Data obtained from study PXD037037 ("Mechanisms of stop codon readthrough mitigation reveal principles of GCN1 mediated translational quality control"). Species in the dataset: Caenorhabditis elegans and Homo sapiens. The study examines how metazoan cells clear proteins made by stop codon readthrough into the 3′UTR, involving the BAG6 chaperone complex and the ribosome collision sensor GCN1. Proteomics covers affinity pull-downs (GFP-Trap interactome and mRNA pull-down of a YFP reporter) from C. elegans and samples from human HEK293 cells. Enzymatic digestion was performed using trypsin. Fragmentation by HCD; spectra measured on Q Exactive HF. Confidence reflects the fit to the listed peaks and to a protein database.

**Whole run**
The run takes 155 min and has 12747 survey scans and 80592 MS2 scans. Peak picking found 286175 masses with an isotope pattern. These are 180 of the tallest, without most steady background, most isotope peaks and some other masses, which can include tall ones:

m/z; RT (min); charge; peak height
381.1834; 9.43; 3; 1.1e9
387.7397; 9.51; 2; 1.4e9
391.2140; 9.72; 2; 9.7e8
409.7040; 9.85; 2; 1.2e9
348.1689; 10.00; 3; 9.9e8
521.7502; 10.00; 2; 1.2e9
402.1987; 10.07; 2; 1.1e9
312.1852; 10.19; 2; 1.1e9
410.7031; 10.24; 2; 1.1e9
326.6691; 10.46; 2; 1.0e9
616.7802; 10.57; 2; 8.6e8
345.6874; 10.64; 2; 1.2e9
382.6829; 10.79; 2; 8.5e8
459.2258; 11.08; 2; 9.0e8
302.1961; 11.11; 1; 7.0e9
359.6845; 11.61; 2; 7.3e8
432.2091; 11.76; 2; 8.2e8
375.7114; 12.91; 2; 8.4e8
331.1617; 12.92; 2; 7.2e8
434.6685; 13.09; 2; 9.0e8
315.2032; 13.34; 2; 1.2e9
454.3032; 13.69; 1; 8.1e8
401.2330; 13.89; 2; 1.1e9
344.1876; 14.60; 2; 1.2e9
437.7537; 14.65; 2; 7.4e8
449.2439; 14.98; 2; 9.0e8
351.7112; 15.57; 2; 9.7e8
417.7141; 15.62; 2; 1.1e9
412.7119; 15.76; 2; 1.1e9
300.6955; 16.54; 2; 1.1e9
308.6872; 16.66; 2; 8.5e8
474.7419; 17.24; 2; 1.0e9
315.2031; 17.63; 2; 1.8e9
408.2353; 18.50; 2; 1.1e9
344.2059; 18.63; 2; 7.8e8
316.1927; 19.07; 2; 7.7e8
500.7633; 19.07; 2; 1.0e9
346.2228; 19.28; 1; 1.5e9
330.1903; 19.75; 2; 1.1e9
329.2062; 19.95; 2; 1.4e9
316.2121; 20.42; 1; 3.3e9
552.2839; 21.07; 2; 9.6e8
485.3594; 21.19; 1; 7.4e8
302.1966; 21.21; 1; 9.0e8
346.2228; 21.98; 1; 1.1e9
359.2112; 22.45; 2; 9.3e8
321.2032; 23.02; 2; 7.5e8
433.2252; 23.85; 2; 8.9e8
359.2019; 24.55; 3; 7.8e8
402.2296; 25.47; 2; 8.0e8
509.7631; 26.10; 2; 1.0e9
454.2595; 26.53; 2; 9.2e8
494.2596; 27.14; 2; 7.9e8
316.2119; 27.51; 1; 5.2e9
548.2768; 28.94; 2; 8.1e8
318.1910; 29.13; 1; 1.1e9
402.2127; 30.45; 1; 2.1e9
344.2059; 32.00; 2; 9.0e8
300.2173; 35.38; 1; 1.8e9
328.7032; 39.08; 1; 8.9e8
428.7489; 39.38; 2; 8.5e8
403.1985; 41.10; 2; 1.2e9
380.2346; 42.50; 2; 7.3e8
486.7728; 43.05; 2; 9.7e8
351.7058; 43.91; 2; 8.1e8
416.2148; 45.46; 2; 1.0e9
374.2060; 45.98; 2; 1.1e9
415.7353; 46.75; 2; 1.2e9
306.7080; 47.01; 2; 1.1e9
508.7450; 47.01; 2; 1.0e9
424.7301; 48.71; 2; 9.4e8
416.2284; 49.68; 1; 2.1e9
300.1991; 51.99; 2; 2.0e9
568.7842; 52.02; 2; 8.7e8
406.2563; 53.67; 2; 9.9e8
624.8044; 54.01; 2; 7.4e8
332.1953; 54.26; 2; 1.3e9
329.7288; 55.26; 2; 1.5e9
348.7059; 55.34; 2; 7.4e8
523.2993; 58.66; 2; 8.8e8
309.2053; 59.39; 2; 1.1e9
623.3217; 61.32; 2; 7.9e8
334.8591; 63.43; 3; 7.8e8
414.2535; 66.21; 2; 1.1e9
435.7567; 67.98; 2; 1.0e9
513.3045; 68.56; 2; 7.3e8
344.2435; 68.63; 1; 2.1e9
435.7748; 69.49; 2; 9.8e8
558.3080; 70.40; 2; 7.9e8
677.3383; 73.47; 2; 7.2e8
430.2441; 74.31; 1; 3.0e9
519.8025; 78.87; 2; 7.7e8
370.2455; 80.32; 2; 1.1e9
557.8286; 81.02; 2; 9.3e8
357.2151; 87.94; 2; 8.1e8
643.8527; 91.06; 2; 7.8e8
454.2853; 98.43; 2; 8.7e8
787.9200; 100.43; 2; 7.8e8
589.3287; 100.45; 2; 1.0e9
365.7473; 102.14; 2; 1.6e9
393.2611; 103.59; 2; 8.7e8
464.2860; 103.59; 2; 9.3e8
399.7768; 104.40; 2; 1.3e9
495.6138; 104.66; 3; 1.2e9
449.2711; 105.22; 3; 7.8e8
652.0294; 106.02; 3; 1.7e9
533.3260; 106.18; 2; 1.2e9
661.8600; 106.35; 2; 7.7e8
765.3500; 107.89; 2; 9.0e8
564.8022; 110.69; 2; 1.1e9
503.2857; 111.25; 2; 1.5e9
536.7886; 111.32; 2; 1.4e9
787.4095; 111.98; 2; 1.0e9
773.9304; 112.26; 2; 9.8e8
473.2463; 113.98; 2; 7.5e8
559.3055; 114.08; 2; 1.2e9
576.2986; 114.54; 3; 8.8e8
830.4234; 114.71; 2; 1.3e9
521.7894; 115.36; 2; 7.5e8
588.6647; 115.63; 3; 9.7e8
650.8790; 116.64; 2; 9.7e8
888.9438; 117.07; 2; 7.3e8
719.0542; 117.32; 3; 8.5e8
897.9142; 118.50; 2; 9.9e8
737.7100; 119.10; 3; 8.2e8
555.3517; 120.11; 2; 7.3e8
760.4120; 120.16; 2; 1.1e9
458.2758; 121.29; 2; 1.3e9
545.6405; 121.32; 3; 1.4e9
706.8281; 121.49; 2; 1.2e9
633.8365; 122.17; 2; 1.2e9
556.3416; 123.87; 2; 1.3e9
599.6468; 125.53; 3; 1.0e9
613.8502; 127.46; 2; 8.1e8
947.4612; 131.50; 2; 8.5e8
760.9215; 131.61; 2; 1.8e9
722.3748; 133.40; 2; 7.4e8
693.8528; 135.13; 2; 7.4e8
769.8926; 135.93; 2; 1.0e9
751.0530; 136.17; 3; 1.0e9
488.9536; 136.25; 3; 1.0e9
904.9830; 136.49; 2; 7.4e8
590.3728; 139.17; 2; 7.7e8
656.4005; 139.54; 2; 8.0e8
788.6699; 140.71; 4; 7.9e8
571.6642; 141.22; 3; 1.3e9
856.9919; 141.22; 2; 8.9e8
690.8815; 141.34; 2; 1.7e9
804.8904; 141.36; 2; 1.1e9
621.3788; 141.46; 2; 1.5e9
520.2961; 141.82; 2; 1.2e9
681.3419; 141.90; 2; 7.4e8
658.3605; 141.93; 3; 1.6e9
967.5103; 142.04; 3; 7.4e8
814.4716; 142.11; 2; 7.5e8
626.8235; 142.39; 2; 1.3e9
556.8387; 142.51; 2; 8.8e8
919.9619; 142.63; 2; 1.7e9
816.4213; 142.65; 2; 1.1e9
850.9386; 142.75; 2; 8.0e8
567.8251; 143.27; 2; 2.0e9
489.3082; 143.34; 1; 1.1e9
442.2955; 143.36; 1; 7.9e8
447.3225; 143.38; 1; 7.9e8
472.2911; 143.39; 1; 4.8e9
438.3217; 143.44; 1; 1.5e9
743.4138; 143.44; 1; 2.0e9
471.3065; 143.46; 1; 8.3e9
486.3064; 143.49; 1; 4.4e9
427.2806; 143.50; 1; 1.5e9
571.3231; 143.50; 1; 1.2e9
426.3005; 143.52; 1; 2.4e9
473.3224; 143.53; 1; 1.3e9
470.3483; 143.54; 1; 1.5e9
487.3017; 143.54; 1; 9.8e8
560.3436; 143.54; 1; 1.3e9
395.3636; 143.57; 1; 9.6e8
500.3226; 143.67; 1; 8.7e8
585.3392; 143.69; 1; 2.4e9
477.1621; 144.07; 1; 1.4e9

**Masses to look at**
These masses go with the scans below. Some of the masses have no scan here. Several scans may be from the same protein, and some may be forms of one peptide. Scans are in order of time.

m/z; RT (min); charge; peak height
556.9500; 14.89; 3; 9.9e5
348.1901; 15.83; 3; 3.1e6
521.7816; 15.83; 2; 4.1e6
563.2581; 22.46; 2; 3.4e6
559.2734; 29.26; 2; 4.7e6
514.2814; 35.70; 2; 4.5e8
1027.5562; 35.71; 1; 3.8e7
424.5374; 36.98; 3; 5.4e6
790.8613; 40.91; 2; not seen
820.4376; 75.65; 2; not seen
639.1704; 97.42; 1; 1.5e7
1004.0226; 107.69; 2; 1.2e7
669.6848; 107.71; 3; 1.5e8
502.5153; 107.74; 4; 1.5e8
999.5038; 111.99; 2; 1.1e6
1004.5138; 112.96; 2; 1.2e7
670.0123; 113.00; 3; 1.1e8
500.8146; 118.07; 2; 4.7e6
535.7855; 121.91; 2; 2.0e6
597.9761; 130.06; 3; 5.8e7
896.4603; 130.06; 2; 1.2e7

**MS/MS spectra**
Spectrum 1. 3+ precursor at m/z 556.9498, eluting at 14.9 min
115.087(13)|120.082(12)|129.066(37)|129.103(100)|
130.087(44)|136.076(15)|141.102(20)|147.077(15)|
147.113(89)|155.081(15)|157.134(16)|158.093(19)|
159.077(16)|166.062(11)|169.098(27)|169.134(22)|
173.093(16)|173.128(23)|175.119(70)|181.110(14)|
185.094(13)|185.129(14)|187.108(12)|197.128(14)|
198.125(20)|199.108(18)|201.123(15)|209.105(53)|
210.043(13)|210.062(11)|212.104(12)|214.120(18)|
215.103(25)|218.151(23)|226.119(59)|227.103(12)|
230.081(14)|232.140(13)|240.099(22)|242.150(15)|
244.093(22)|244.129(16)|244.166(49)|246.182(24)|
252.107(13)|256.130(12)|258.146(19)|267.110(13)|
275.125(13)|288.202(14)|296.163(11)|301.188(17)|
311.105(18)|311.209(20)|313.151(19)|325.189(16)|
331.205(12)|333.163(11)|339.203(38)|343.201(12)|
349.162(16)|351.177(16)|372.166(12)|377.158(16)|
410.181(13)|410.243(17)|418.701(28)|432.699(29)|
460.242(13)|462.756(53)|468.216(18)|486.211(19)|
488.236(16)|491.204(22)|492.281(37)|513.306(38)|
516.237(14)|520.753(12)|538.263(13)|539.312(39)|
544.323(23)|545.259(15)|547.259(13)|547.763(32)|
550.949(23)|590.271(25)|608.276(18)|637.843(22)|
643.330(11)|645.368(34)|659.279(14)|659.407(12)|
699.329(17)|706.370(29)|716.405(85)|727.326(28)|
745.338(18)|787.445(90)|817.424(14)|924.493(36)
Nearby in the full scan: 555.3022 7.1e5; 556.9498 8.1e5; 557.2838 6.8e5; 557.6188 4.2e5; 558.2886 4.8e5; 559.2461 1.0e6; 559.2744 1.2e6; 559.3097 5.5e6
Potential peptides:
1. EQHNVHHAATNVVGR - 99%
Source protein: Delta(5) fatty acid desaturase fat-4 (fat-4, G5EG11)
Fragment ions:
| m/z | ion |
|---|---|
| 158.093 | y1-NH3 |
| 175.119 | y1 |
| 226.119 | internal AAT-H2O |
| 232.140 | y2 |
| 240.099 | b2-H2O |
| 244.129 | internal AAT |
| 331.205 | y3 |
| 351.177 | internal HNV |
| 377.158 | b3-H2O |
| 432.699 | b7-H2O 2+ |
| 462.756 | y9 2+ |
| 468.216 | b8-H2O 2+ |
| 488.236 | internal HNVH |
| 491.204 | b4-H2O |
| 544.323 | y5 |
| 550.949 | precursor-H2O 3+ |
| 590.271 | b5-H2O |
| 608.276 | b5 |
| 637.843 | y12 2+ |
| 645.368 | y6 |
| 706.370 | y13 2+ |
| 716.405 | y7 |
| 727.326 | b6-H2O |
| 745.338 | b6 |
| 787.445 | y8 |
| 924.493 | y9 |

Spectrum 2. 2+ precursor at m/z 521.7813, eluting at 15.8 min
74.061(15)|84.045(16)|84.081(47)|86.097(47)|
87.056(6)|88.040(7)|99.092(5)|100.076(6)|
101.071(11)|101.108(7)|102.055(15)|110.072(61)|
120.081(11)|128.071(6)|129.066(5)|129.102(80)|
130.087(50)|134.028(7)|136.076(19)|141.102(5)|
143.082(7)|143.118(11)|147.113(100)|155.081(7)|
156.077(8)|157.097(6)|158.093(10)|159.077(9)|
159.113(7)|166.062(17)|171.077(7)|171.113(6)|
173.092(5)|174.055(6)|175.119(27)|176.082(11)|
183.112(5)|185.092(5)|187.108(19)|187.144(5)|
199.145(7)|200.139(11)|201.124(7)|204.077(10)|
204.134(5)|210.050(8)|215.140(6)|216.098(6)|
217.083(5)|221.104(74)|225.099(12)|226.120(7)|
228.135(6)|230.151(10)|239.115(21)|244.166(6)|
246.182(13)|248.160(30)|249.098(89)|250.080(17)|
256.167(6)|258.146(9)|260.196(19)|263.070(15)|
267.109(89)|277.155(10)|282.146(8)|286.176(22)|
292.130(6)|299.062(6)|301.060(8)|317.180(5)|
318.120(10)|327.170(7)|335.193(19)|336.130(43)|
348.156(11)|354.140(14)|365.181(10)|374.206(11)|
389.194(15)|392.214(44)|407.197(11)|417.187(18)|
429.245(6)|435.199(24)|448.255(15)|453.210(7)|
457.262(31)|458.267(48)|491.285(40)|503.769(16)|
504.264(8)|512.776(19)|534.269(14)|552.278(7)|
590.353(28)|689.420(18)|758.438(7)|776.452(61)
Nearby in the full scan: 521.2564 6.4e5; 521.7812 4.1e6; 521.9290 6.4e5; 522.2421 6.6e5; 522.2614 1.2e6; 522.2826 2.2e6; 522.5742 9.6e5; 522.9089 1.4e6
Potential peptides:
1. EHSVVVGSTK - 99%
Source protein: D-aspartate oxidase 2 (ddo-2, Q19564)
Fragment ions:
| m/z | ion |
|---|---|
| 74.061 | T immonium |
| 84.045 | E-H2O immonium |
| 84.081 | K-NH3 immonium |
| 101.108 | K immonium |
| 102.055 | a1 |
| 110.072 | H immonium |
| 129.102 | y1-H2O |
| 130.087 | y1-NH3 |
| 147.113 | y1 |
| 157.097 | internal VG |
| 159.113 | internal SV-CO |
| 187.108 | internal SV |
| 199.145 | internal VV |
| 225.099 | internal HS |
| 230.151 | y2-H2O |
| 239.115 | a2 |
| 248.160 | y2 |
| 249.098 | b2-H2O |
| 256.167 | internal VVG |
| 267.109 | b2 |
| 286.176 | internal SVV |
| 317.180 | y3-H2O |
| 335.193 | y3 |
| 336.130 | b3-H2O |
| 354.140 | b3 |
| 374.206 | y4-H2O |
| 389.194 | b8-H2O 2+ |
| 392.214 | y4 |
| 435.199 | b4-H2O |
| 448.255 | y9-H2O 2+ |
| 453.210 | b4 |
| 457.262 | y9 2+ |
| 491.285 | y5 |
| 512.776 | precursor-H2O 2+ |
| 534.269 | b5-H2O |
| 552.278 | b5 |
| 590.353 | y6 |
| 689.420 | y7 |
| 758.438 | y8-H2O |
| 776.452 | y8 |

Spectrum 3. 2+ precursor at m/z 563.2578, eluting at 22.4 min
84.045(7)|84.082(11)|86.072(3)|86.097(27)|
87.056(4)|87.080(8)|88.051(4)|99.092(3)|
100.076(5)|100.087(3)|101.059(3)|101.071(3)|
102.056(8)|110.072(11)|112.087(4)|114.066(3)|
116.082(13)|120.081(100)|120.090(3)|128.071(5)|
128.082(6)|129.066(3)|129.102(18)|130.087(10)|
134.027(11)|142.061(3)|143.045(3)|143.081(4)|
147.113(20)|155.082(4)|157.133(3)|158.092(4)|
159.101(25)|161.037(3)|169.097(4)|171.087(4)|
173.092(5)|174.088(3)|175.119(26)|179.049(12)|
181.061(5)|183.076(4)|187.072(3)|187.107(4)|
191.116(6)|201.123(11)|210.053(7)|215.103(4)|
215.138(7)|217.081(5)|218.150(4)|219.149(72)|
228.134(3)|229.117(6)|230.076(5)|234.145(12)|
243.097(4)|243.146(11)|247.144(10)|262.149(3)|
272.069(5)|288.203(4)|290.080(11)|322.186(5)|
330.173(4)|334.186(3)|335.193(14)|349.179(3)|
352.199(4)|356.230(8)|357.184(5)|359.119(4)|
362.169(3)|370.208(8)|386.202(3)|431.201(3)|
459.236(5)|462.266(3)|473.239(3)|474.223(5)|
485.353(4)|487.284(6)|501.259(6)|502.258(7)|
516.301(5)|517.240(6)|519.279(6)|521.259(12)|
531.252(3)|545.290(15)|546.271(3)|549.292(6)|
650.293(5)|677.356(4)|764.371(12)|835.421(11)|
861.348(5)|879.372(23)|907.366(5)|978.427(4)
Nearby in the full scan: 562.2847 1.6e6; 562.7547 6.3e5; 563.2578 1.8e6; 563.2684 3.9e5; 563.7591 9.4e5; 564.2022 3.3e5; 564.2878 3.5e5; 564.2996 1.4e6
Potential peptides:
1. FVDNEGETSK - 99%
Source protein: Nuclear migration protein nudC (nud-1, G5EE74)
Fragment ions:
| m/z | ion |
|---|---|
| 84.045 | E-H2O immonium |
| 84.082 | K-NH3 immonium |
| 87.056 | N immonium |
| 102.056 | E immonium |
| 120.081 | F immonium |
| 129.102 | y1-H2O |
| 130.087 | y1-NH3 |
| 147.113 | y1 |
| 219.149 | a2 |
| 234.145 | y2 |
| 247.144 | b2 |
| 335.193 | y3 |
| 359.119 | internal DNE |
| 362.169 | b3 |
| 521.259 | y5 |
| 650.293 | y6 |
| 861.348 | y8-H2O |
| 879.372 | y8 |
| 978.427 | y9 |

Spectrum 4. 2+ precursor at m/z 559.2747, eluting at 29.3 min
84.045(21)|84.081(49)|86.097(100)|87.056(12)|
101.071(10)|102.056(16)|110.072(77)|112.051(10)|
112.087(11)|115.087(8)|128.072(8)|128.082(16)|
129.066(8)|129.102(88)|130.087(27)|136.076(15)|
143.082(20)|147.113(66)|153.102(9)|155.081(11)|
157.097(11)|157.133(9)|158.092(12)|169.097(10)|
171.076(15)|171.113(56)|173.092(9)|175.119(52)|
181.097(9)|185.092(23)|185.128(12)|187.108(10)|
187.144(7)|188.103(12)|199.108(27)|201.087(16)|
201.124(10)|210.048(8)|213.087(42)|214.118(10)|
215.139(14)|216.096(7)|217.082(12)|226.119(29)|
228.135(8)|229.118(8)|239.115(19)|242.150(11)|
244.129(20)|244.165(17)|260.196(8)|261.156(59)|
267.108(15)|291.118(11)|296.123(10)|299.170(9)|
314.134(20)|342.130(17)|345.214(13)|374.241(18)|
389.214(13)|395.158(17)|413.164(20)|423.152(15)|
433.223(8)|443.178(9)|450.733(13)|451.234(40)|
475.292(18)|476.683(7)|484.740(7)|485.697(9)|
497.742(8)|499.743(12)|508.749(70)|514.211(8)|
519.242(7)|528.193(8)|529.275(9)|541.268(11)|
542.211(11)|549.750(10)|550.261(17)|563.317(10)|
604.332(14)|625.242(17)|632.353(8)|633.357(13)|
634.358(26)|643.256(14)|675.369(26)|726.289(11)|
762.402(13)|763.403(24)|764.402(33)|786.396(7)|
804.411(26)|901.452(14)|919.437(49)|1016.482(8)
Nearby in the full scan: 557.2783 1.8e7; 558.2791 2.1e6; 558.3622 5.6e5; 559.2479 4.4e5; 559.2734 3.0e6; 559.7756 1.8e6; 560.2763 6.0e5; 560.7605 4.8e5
Potential peptides:
1. TPDEAETINK - 99%
Source protein: HotDog ACOT-type domain-containing protein (CELE_T07D3.9, O16725)
Fragment ions:
| m/z | ion |
|---|---|
| 84.045 | E-H2O immonium |
| 84.081 | K-NH3 immonium |
| 86.097 | L/I immonium |
| 87.056 | N immonium |
| 102.056 | E immonium |
| 129.102 | y1-H2O |
| 130.087 | y1-NH3 |
| 147.113 | y1 |
| 171.113 | a2 |
| 181.097 | b2-H2O |
| 199.108 | b2 |
| 244.129 | y2-NH3 |
| 261.156 | y2 |
| 296.123 | b3-H2O |
| 314.134 | b3 |
| 342.130 | internal PDE |
| 374.241 | y3 |
| 413.164 | internal PDEA |
| 443.178 | b4 |
| 475.292 | y4 |
| 499.743 | y9-H2O 2+ |
| 508.749 | y9 2+ |
| 514.211 | b5 |
| 542.211 | internal PDEAE |
| 550.261 | precursor-H2O 2+ |
| 604.332 | y5 |
| 625.242 | b6-H2O |
| 643.256 | b6 |
| 675.369 | y6 |
| 726.289 | b7-H2O |
| 786.396 | y7-H2O |
| 804.411 | y7 |
| 919.437 | y8 |
| 1016.482 | y9 |

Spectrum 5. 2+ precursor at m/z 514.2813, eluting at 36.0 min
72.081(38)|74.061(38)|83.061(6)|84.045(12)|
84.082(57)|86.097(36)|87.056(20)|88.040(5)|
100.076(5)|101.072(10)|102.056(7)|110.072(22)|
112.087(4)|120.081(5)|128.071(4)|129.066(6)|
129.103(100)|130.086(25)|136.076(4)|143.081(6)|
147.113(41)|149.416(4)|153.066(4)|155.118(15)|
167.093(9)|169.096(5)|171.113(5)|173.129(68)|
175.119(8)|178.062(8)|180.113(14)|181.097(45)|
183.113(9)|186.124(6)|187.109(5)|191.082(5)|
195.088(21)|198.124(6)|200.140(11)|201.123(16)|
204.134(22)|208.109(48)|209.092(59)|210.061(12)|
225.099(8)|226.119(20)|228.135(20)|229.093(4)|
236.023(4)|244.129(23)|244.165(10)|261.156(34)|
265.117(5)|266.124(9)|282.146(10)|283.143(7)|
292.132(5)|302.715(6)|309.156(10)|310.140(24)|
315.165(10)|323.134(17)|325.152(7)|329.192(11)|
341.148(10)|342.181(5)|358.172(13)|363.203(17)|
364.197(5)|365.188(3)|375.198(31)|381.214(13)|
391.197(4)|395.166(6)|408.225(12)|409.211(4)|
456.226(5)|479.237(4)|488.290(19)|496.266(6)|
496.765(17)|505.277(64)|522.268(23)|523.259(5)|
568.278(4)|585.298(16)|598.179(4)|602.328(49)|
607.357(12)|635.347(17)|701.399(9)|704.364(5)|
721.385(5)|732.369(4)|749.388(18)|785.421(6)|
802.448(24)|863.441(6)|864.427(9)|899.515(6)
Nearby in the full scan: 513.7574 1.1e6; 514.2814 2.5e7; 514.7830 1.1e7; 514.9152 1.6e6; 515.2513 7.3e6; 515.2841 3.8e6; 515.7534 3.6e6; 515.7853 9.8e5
Potential peptides:
1. QPTVNLNNK - 99%
Source protein: Small ribosomal subunit protein uS17 (rps-11, Q20206)
Fragment ions:
| m/z | ion |
|---|---|
| 72.081 | V immonium |
| 74.061 | T immonium |
| 84.045 | Q-NH3 immonium |
| 84.082 | K-NH3 immonium |
| 86.097 | L/I immonium |
| 87.056 | N immonium |
| 101.072 | a1 |
| 129.103 | y1-H2O |
| 130.086 | y1-NH3 |
| 147.113 | y1 |
| 173.129 | internal TV-CO |
| 183.113 | internal TV-H2O |
| 198.124 | a2 |
| 200.140 | internal NL-CO |
| 201.123 | internal TV |
| 208.109 | b2-H2O |
| 209.092 | b2-NH3 |
| 226.119 | b2 |
| 228.135 | internal NL |
| 229.093 | internal NN |
| 244.129 | y2-NH3 |
| 261.156 | y2 |
| 309.156 | b3-H2O |
| 310.140 | b3-NH3 |
| 315.165 | internal TVN |
| 342.181 | internal NLN |
| 358.172 | y3-NH3 |
| 375.198 | y3 |
| 408.225 | b4-H2O |
| 409.211 | b4-NH3 |
| 488.290 | y4 |
| 505.277 | precursor-H2O 2+ |
| 522.268 | b5-H2O |
| 523.259 | b5-NH3 |
| 585.298 | y5-NH3 |
| 602.328 | y5 |
| 635.347 | b6-H2O |
| 701.399 | y6 |
| 749.388 | b7-H2O |
| 785.421 | y7-NH3 |
| 802.448 | y7 |
| 863.441 | b8-H2O |
| 864.427 | b8-NH3 |

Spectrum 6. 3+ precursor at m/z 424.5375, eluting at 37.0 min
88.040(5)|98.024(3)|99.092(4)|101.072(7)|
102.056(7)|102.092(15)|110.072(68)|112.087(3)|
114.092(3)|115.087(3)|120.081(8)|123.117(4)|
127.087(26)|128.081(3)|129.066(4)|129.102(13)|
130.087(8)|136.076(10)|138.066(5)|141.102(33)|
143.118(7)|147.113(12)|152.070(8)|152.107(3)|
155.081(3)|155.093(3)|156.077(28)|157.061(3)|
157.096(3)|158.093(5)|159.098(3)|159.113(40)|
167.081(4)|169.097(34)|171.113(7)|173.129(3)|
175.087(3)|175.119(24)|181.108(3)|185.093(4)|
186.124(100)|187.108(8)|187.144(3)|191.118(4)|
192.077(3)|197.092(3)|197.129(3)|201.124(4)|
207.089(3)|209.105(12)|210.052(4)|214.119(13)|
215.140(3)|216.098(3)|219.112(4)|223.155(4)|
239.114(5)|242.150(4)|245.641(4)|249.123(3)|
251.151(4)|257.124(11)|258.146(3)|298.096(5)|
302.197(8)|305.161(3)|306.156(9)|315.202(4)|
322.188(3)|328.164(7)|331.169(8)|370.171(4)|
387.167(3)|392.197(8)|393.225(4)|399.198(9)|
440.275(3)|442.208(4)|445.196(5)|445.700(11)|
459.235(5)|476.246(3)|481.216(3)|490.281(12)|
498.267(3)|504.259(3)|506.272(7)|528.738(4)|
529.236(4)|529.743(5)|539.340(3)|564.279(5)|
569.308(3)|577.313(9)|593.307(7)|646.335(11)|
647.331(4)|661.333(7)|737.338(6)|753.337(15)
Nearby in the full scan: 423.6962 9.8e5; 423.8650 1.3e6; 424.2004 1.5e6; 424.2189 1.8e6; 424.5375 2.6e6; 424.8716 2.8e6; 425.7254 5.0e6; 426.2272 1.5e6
Potential peptides:
1. NVPAHC[+57.0215]SP[+15.9949]AFR - 35%
2. NVPAH[+15.9949]C[+57.0215]SPAFR - 30%
Source protein: Small ribosomal subunit protein uS17 (rps-11, Q20206), if the peptide is right
Fragment ions, assuming the first:
| m/z | ion |
|---|---|
| 110.072 | H immonium |
| 112.087 | R-NH3 immonium |
| 120.081 | F immonium |
| 158.093 | y1-NH3 |
| 175.119 | y1 |
| 186.124 | a2 |
| 197.092 | b2-NH3 |
| 214.119 | b2 |
| 305.161 | y2-NH3 |
| 306.156 | internal PAH |
| 322.188 | y2 |
| 393.225 | y3 |
| 445.700 | y7 2+ |
| 481.216 | y8 2+ |
| 506.272 | y4 |
| 529.743 | y9 2+ |
| 593.307 | y5 |
| 753.337 | y6 |

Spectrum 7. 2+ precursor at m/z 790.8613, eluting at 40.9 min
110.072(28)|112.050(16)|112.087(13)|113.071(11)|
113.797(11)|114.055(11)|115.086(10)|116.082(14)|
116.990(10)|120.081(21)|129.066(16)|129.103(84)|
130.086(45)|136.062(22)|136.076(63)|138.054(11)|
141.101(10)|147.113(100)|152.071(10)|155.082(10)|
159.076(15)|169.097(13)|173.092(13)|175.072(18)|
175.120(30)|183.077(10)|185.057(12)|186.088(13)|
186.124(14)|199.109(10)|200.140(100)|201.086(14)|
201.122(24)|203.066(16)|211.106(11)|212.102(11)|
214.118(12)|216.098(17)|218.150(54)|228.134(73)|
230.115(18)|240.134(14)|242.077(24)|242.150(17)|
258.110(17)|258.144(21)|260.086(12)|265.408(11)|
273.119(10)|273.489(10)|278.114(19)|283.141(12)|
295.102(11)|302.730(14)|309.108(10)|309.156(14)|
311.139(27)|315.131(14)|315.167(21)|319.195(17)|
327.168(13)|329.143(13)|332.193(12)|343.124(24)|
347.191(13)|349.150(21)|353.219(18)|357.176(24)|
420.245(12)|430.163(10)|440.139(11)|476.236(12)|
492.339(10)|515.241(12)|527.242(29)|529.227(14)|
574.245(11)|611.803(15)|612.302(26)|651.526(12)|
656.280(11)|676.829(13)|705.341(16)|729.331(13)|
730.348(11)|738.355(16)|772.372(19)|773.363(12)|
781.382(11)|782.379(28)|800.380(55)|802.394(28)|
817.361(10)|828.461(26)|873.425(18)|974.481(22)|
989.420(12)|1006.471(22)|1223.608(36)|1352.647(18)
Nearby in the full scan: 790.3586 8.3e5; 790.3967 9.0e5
Potential peptides: none found

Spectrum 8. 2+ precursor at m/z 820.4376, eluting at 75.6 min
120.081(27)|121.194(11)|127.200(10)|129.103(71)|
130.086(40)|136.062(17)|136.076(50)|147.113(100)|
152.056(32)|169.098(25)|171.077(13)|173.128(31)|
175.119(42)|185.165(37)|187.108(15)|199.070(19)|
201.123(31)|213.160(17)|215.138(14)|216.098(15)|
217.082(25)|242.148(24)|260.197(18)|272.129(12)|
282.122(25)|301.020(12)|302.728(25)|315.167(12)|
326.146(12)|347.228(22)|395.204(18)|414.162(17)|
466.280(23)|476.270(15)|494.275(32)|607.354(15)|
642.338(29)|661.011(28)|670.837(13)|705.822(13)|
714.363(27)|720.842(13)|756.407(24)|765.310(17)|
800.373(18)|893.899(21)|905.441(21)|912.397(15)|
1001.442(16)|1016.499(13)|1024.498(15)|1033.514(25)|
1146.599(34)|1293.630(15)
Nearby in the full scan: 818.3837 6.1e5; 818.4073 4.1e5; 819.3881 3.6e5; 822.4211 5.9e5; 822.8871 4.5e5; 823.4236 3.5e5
Potential peptides:
1. LVSGHIQSDNLESLK - 99%
Source protein: D-aspartate oxidase 2 (ddo-2, Q19564)
Fragment ions:
| m/z | ion |
|---|---|
| 129.103 | y1-H2O |
| 130.086 | y1-NH3 |
| 147.113 | y1 |
| 185.165 | a2 |
| 213.160 | b2 |
| 260.197 | y2 |
| 347.228 | y3 |
| 395.204 | internal SGHI |
| 466.280 | a5 |
| 476.270 | y4 |
| 494.275 | b5 |
| 607.354 | b6 |
| 642.338 | y11 2+ |
| 670.837 | y12 2+ |
| 714.363 | y13 2+ |
| 905.441 | y8 |
| 1016.499 | y9-NH3 |
| 1033.514 | y9 |
| 1146.599 | y10 |
| 1293.630 | b12 |

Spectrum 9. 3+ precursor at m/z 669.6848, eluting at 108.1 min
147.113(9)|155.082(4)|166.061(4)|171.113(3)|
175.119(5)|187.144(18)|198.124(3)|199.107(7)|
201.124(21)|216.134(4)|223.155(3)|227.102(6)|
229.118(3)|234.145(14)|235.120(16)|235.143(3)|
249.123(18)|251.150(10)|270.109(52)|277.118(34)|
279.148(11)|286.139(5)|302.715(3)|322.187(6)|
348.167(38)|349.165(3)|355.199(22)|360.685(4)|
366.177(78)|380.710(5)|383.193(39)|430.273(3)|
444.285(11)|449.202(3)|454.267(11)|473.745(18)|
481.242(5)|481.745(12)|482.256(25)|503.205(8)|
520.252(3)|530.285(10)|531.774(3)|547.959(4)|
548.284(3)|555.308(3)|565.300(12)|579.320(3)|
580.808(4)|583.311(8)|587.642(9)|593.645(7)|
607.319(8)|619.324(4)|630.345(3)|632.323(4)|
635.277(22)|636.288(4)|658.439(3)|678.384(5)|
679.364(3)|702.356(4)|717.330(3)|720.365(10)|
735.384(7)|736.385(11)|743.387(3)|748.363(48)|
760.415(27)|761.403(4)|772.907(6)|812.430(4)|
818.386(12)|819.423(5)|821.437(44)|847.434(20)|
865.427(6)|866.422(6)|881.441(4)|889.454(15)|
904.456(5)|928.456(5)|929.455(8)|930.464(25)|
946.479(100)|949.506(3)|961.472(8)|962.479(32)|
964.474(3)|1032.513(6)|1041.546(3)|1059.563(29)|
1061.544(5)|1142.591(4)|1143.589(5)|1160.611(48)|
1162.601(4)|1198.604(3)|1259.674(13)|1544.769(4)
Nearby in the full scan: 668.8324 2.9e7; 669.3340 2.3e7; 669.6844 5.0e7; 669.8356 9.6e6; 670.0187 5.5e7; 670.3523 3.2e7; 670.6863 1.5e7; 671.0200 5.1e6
Potential peptides:
1. DIHPGDLVTIGEC[+57.0215]RPLSK - 99%
Source protein: Small ribosomal subunit protein uS17 (rps-11, Q20206)
Fragment ions:
| m/z | ion |
|---|---|
| 147.113 | y1 |
| 155.082 | internal PG |
| 171.113 | internal IG |
| 201.124 | a2 |
| 216.134 | y2-H2O |
| 223.155 | internal IH-CO |
| 229.118 | b2 |
| 234.145 | y2 |
| 235.120 | internal HP |
| 251.150 | internal IH |
| 270.109 | internal PGD |
| 286.139 | internal GDL |
| 348.167 | b3-H2O |
| 366.177 | b3 |
| 380.710 | y6 2+ |
| 383.193 | internal PGDL |
| 444.285 | y4 |
| 473.745 | y8 2+ |
| 503.205 | internal GEC[+57.0215]R |
| 520.252 | b5 |
| 530.285 | y9 2+ |
| 547.959 | y15 3+ |
| 580.808 | y10 2+ |
| 583.311 | internal PGDLVT |
| 593.645 | y16 3+ |
| 630.345 | y11 2+ |
| 635.277 | b6 |
| 720.365 | a7 |
| 743.387 | y6-NH3 |
| 748.363 | b7 |
| 760.415 | y6 |
| 772.907 | y14 2+ |
| 812.430 | y15-H2O 2+ |
| 821.437 | y15 2+ |
| 847.434 | b8 |
| 889.454 | y7 |
| 929.455 | y8-NH3 |
| 930.464 | b9-H2O |
| 946.479 | y8 |
| 1041.546 | y9-H2O |
| 1059.563 | y9 |
| 1142.591 | y10-H2O |
| 1143.589 | y10-NH3 |
| 1160.611 | y10 |
| 1259.674 | y11 |

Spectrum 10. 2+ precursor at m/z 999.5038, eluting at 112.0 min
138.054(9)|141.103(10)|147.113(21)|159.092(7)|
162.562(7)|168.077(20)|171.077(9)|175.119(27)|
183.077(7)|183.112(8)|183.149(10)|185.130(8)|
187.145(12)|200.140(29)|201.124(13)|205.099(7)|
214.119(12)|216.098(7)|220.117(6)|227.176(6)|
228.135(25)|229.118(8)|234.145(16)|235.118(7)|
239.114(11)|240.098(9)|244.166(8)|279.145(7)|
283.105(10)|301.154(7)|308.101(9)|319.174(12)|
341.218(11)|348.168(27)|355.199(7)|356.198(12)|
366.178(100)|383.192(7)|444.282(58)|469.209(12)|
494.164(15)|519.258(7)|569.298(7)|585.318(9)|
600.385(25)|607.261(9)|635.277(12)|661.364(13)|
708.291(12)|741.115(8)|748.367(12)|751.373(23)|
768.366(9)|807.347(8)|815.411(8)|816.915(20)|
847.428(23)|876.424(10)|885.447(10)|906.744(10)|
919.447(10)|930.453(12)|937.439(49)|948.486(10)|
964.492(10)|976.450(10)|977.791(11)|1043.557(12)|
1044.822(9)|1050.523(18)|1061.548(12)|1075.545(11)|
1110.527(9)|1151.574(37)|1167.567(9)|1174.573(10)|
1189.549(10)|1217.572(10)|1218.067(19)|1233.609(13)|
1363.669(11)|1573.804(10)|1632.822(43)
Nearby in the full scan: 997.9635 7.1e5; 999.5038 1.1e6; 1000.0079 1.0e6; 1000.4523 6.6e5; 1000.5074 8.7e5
Relative to scan 9, the neutral mass is about 9.04 Da lighter. The peaks in common include that scan's b2, b3, b6, b7, b8, y1, y2 and y4. Moved by the same mass, divided by the ion's charge: scan 9's y6 to 751.373, y8 to 937.439, y9 to 1050.523, y10 to 1151.574, y15 2+ to 816.915.
Potential peptides:
1. DIHPGDLVTIGEC[+47.9847]RPLSK - 90%
Source protein: Small ribosomal subunit protein uS17 (rps-11, Q20206)
Fragment ions:
| m/z | ion |
|---|---|
| 147.113 | y1 |
| 201.124 | a2 |
| 229.118 | b2 |
| 234.145 | y2 |
| 235.118 | internal HP |
| 308.101 | internal C[+47.9847]R |
| 348.168 | b3-H2O |
| 366.178 | b3 |
| 383.192 | internal PGDL |
| 444.282 | y4 |
| 494.164 | internal GEC[+47.9847]R |
| 600.385 | y5 |
| 635.277 | b6 |
| 748.367 | b7 |
| 751.373 | y6 |
| 816.915 | y15 2+ |
| 847.428 | b8 |
| 885.447 | y16 2+ |
| 937.439 | y8 |
| 948.486 | b9 |
| 1043.557 | b10-H2O |
| 1050.523 | y9 |
| 1151.574 | y10 |
| 1233.609 | y11-NH3 |
| 1632.822 | y15 |

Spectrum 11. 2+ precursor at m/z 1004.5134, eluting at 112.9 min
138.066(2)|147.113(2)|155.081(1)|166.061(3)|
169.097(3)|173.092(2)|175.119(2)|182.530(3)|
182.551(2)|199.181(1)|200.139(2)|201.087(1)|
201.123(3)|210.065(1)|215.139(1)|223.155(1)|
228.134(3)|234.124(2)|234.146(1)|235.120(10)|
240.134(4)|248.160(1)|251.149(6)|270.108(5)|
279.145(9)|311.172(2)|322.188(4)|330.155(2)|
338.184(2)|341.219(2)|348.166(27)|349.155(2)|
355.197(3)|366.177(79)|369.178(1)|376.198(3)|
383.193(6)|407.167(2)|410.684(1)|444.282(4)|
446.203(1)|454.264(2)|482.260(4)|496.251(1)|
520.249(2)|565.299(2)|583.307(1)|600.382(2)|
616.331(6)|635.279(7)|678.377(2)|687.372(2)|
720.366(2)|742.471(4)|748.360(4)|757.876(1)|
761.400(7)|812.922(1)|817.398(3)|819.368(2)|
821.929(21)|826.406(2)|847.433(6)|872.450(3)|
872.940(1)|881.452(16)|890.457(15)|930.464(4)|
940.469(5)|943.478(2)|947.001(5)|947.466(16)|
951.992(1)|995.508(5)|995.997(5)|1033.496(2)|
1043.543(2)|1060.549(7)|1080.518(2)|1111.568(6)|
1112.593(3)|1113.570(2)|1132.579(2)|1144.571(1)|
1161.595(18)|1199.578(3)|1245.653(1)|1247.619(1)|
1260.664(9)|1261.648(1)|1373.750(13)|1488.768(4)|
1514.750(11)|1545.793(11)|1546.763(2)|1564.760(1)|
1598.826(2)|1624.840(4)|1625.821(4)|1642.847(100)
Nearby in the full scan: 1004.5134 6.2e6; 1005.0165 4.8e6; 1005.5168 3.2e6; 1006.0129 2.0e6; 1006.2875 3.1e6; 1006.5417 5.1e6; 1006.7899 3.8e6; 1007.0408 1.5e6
Potential peptides: no confident match

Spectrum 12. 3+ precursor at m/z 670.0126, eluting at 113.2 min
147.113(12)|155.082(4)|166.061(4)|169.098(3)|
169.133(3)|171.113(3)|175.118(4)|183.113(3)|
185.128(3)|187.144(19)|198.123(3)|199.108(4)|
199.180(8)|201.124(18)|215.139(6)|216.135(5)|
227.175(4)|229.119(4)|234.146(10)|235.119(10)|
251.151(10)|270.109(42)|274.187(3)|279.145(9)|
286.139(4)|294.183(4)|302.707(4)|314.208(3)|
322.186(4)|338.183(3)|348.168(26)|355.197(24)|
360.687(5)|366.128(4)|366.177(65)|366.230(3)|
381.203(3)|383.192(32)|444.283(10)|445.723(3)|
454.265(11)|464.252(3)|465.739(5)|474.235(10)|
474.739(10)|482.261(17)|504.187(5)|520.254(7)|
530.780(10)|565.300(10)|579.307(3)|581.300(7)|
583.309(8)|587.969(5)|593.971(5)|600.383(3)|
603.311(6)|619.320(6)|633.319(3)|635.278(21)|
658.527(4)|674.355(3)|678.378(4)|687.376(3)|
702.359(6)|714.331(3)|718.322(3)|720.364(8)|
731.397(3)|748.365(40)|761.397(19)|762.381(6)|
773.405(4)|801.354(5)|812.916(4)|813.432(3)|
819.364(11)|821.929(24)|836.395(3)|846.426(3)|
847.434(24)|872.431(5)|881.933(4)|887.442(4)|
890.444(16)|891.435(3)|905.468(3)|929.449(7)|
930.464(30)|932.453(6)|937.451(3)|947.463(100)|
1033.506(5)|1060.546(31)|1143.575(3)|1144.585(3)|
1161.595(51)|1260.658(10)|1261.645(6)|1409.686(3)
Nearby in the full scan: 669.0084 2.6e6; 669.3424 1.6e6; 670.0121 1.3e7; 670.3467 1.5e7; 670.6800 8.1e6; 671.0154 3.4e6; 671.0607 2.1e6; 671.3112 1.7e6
Compared with scan 9, the neutral mass is about 0.98 Da heavier. The peaks in common include that scan's b3, b5, b6, b7, b8, y1, y2 and y4. Moved by the same mass, divided by the ion's charge: scan 9's y6 to 761.397, y6 2+ to 381.203, y7 to 890.444, y8 to 947.463, y8 2+ to 474.235.
Potential peptides:
1. DIHPGDLVTIGEC[+57.0215]R[+0.9840]PLSK - 55%
Source protein: Small ribosomal subunit protein uS17 (rps-11, Q20206), if the peptide is right
Fragment ions:
| m/z | ion |
|---|---|
| 147.113 | y1 |
| 155.082 | internal PG |
| 171.113 | internal IG |
| 187.144 | internal TI-CO |
| 201.124 | a2 |
| 215.139 | internal TI |
| 216.135 | y2-H2O |
| 229.119 | b2 |
| 234.146 | y2 |
| 235.119 | internal HP |
| 251.151 | internal IH |
| 270.109 | internal PGD |
| 286.139 | internal GDL |
| 314.208 | internal LVT |
| 338.183 | a3 |
| 348.168 | b3-H2O |
| 366.177 | b3 |
| 381.203 | y6 2+ |
| 383.192 | internal PGDL |
| 444.283 | y4 |
| 445.723 | y7 2+ |
| 465.739 | b9-H2O 2+ |
| 474.235 | y8 2+ |
| 474.739 | b9 2+ |
| 482.261 | internal PGDLV |
| 504.187 | internal GEC[+57.0215]R[+0.9840] |
| 520.254 | b5 |
| 530.780 | y9 2+ |
| 581.300 | y10 2+ |
| 583.309 | internal PGDLVT |
| 593.971 | y16 3+ |
| 635.278 | b6 |
| 678.378 | y12-H2O 2+ |
| 687.376 | y12 2+ |
| 720.364 | a7 |
| 748.365 | b7 |
| 761.397 | y6 |
| 773.405 | y14 2+ |
| 812.916 | y15-H2O 2+ |
| 821.929 | y15 2+ |
| 847.434 | b8 |
| 872.431 | y7-H2O |
| 881.933 | y16-NH3 2+ |
| 890.444 | y7 |
| 929.449 | y8-H2O |
| 930.464 | b9-H2O |
| 947.463 | y8 |
| 1060.546 | y9 |
| 1143.575 | y10-H2O |
| 1144.585 | y10-NH3 |
| 1161.595 | y10 |
| 1260.658 | y11 |

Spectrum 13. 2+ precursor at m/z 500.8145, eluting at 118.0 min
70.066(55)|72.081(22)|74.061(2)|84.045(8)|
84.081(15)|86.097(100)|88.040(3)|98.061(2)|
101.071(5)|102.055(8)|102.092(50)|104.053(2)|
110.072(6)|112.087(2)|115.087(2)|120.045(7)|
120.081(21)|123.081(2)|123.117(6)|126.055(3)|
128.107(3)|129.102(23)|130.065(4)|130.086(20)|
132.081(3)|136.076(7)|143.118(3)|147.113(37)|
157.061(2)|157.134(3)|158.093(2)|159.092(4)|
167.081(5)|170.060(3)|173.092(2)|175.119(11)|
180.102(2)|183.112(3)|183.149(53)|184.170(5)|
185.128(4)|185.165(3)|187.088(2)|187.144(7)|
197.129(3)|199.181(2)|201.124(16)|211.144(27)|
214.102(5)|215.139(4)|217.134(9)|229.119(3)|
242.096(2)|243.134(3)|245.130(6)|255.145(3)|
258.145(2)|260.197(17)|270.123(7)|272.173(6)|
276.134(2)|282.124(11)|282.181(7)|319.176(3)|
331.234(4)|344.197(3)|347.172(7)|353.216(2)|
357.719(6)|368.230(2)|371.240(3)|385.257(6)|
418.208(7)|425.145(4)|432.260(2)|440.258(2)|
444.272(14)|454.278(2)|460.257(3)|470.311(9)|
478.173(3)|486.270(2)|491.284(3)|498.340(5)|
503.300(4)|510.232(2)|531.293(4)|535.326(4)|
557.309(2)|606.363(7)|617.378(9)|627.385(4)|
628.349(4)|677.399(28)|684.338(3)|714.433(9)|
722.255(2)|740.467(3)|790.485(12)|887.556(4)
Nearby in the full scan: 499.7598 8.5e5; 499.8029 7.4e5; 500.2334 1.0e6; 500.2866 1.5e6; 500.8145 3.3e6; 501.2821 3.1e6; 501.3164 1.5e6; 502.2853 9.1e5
Potential peptides:
1. IPIAAGFAIK - 99%
Source protein: Nuclear migration protein nudC (nud-1, G5EE74)
Fragment ions:
| m/z | ion |
|---|---|
| 70.066 | P immonium |
| 84.081 | K-NH3 immonium |
| 86.097 | L/I immonium |
| 120.081 | F immonium |
| 129.102 | y1-H2O |
| 130.086 | y1-NH3 |
| 147.113 | y1 |
| 157.134 | internal IA-CO |
| 183.149 | a2 |
| 185.128 | internal IA |
| 211.144 | b2 |
| 260.197 | y2 |
| 276.134 | internal AGF |
| 282.181 | internal PIA |
| 331.234 | y3 |
| 347.172 | internal AAGF |
| 353.216 | internal PIAA |
| 444.272 | y9 2+ |
| 535.326 | y5 |
| 557.309 | internal PIAAGF |
| 606.363 | y6 |
| 677.399 | y7 |
| 790.485 | y8 |
Probably mixed in: QMLELPLR [z=2] - y1 175.119, y3 385.257, y4 498.340, y5 627.385, y6 740.467

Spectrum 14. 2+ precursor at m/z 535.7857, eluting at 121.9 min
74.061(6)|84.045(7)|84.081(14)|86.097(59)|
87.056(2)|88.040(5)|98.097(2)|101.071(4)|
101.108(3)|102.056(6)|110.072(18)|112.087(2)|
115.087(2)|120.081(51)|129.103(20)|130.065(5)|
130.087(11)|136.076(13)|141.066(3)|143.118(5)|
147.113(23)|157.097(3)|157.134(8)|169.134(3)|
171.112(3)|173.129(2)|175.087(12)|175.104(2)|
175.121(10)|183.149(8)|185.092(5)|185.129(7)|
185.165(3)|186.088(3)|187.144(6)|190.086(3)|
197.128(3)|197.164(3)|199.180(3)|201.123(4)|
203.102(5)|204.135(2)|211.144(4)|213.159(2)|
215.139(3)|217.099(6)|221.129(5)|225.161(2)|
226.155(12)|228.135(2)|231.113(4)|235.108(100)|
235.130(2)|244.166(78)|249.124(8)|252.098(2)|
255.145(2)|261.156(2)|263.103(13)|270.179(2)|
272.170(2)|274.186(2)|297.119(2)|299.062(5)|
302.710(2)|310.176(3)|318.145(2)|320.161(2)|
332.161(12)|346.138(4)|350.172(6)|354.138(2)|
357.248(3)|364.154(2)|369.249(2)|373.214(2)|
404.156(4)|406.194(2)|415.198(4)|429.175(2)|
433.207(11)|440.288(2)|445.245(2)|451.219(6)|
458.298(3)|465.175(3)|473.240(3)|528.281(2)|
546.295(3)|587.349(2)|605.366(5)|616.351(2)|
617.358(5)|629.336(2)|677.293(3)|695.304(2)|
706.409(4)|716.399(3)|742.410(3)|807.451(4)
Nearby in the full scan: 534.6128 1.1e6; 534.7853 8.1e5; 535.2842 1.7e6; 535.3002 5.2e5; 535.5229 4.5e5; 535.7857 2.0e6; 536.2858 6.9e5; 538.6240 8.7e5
Potential peptides:
1. DFTTFTIPK via the M+1 peak - 99%
Source protein: D-aspartate oxidase 2 (ddo-2, Q19564)
Fragment ions:
| m/z | ion |
|---|---|
| 74.061 | T immonium |
| 84.081 | K-NH3 immonium |
| 86.097 | L/I immonium |
| 88.040 | a1 |
| 101.108 | K immonium |
| 120.081 | F immonium |
| 129.103 | y1-H2O |
| 130.087 | y1-NH3 |
| 147.113 | y1 |
| 183.149 | internal IP-CO |
| 185.092 | internal TT-H2O |
| 187.144 | internal TI-CO |
| 197.128 | internal TI-H2O |
| 203.102 | internal TT |
| 211.144 | internal IP |
| 215.139 | internal TI |
| 221.129 | internal FT-CO |
| 226.155 | y2-H2O |
| 231.113 | internal FT-H2O |
| 235.108 | a2 |
| 244.166 | y2 |
| 249.124 | internal FT |
| 263.103 | b2 |
| 332.161 | internal FTT-H2O |
| 346.138 | b3-H2O |
| 350.172 | internal FTT |
| 357.248 | y3 |
| 364.154 | b3 |
| 440.288 | y4-H2O |
| 451.219 | internal TTFT |
| 458.298 | y4 |
| 605.366 | y5 |
| 695.304 | b6-H2O |
| 706.409 | y6 |

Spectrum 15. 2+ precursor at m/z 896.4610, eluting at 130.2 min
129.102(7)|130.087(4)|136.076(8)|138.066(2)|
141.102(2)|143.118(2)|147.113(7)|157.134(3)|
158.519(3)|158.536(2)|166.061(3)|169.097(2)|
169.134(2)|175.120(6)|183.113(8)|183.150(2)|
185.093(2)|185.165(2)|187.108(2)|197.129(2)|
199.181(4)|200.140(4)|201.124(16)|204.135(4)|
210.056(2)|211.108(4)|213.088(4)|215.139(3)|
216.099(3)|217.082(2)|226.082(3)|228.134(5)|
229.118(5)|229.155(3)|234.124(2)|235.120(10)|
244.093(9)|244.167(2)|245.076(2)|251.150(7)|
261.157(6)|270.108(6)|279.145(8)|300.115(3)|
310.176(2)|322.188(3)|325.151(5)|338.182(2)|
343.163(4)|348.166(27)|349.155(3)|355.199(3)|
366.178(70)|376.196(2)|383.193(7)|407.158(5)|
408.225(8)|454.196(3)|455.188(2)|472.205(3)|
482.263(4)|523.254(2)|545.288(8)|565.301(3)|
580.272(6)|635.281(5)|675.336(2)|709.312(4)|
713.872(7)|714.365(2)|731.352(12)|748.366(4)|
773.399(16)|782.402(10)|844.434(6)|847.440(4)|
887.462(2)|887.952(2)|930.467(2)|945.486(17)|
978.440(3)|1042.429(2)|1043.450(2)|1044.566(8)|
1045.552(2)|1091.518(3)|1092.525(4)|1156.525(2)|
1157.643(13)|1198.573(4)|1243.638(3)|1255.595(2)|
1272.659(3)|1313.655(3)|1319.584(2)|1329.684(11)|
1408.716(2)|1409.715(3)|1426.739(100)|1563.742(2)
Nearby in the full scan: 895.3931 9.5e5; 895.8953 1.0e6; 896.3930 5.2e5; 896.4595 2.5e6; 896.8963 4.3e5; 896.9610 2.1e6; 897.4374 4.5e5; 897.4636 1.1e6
Relative to scan 9, the neutral mass is about 215.13 Da lighter. Shared peaks include that scan's b2, b3, b6, b7 and b8. Moved by the same mass: scan 9's y4 to 229.155 (y2 here), y6 to 545.288 (y4 here), y8 to 731.352 (y6 here), y9 to 844.434 (y7 here), y10 to 945.486 (y8 here).
Potential peptides:
1. DIHPGDLVTIGEC[+57.0215]RPL - 99%
Source protein: Small ribosomal subunit protein uS17 (rps-11, Q20206)
Fragment ions:
| m/z | ion |
|---|---|
| 197.129 | internal TI-H2O |
| 201.124 | a2 |
| 211.108 | b2-H2O |
| 215.139 | internal TI |
| 229.118 | b2 |
| 229.155 | y2 |
| 235.120 | internal HP |
| 251.150 | internal IH |
| 270.108 | internal PGD |
| 338.182 | a3 |
| 348.166 | b3-H2O |
| 366.178 | b3 |
| 383.193 | internal PGDL |
| 482.263 | internal PGDLV |
| 545.288 | y4 |
| 635.281 | b6 |
| 713.872 | y13 2+ |
| 731.352 | y6 |
| 748.366 | b7 |
| 773.399 | y14-H2O 2+ |
| 782.402 | y14 2+ |
| 844.434 | y7 |
| 847.440 | b8 |
| 887.462 | precursor-H2O 2+ |
| 887.952 | precursor-NH3 2+ |
| 930.467 | b9-H2O |
| 945.486 | y8 |
| 1157.643 | y10 |
| 1272.659 | y11 |
| 1329.684 | y12 |
| 1408.716 | y13-H2O |
| 1409.715 | y13-NH3 |
| 1426.739 | y13 |

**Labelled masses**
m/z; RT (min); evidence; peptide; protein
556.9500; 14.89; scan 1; EQHNVHHAATNVVGR; fat-4
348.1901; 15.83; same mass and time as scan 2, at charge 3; EHSVVVGSTK; ddo-2
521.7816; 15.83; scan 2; EHSVVVGSTK; ddo-2
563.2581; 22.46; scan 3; FVDNEGETSK; nud-1
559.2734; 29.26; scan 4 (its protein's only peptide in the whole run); TPDEAETINK; HotDog ACOT-type domain-containing protein (O16725) (rests on one peptide)
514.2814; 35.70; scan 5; QPTVNLNNK; rps-11
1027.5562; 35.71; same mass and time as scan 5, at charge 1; QPTVNLNNK; rps-11
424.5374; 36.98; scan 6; NVPAHC[+57.0215]SP[+15.9949]AFR (only a guess); rps-11, if the peptide is right
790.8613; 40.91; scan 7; unknown; -
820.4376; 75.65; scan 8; LVSGHIQSDNLESLK; ddo-2
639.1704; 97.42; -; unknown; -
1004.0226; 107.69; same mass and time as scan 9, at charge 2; DIHPGDLVTIGEC[+57.0215]RPLSK; rps-11
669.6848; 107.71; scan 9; DIHPGDLVTIGEC[+57.0215]RPLSK; rps-11
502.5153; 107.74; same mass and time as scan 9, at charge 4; DIHPGDLVTIGEC[+57.0215]RPLSK; rps-11
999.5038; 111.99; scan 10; DIHPGDLVTIGEC[+47.9847]RPLSK; rps-11
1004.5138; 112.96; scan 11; unknown; -
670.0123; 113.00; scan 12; DIHPGDLVTIGEC[+57.0215]R[+0.9840]PLSK (uncertain); rps-11, if the peptide is right
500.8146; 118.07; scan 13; IPIAAGFAIK; nud-1
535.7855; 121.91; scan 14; DFTTFTIPK via the M+1 peak; ddo-2
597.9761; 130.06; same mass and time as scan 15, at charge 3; DIHPGDLVTIGEC[+57.0215]RPL; rps-11
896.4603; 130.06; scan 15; DIHPGDLVTIGEC[+57.0215]RPL; rps-11

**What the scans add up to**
- Scans 2, 8 and 14: 3 peptides of D-aspartate oxidase 2 (ddo-2, Q19564). These scans cover residues 87-101 and 220-238 of its 334 residues.
- Scans 3 and 13: 2 peptides of Nuclear migration protein nudC (nud-1, G5EE74). These scans cover residues 127-136 and 174-183 of its 320 residues.
- Scans 5, 9, 10 and 15: 3 peptides of Small ribosomal subunit protein uS17 (rps-11, Q20206). These scans cover residues 12-20 and 116-133 of its 155 residues. Scans 6 and 12 may belong here too.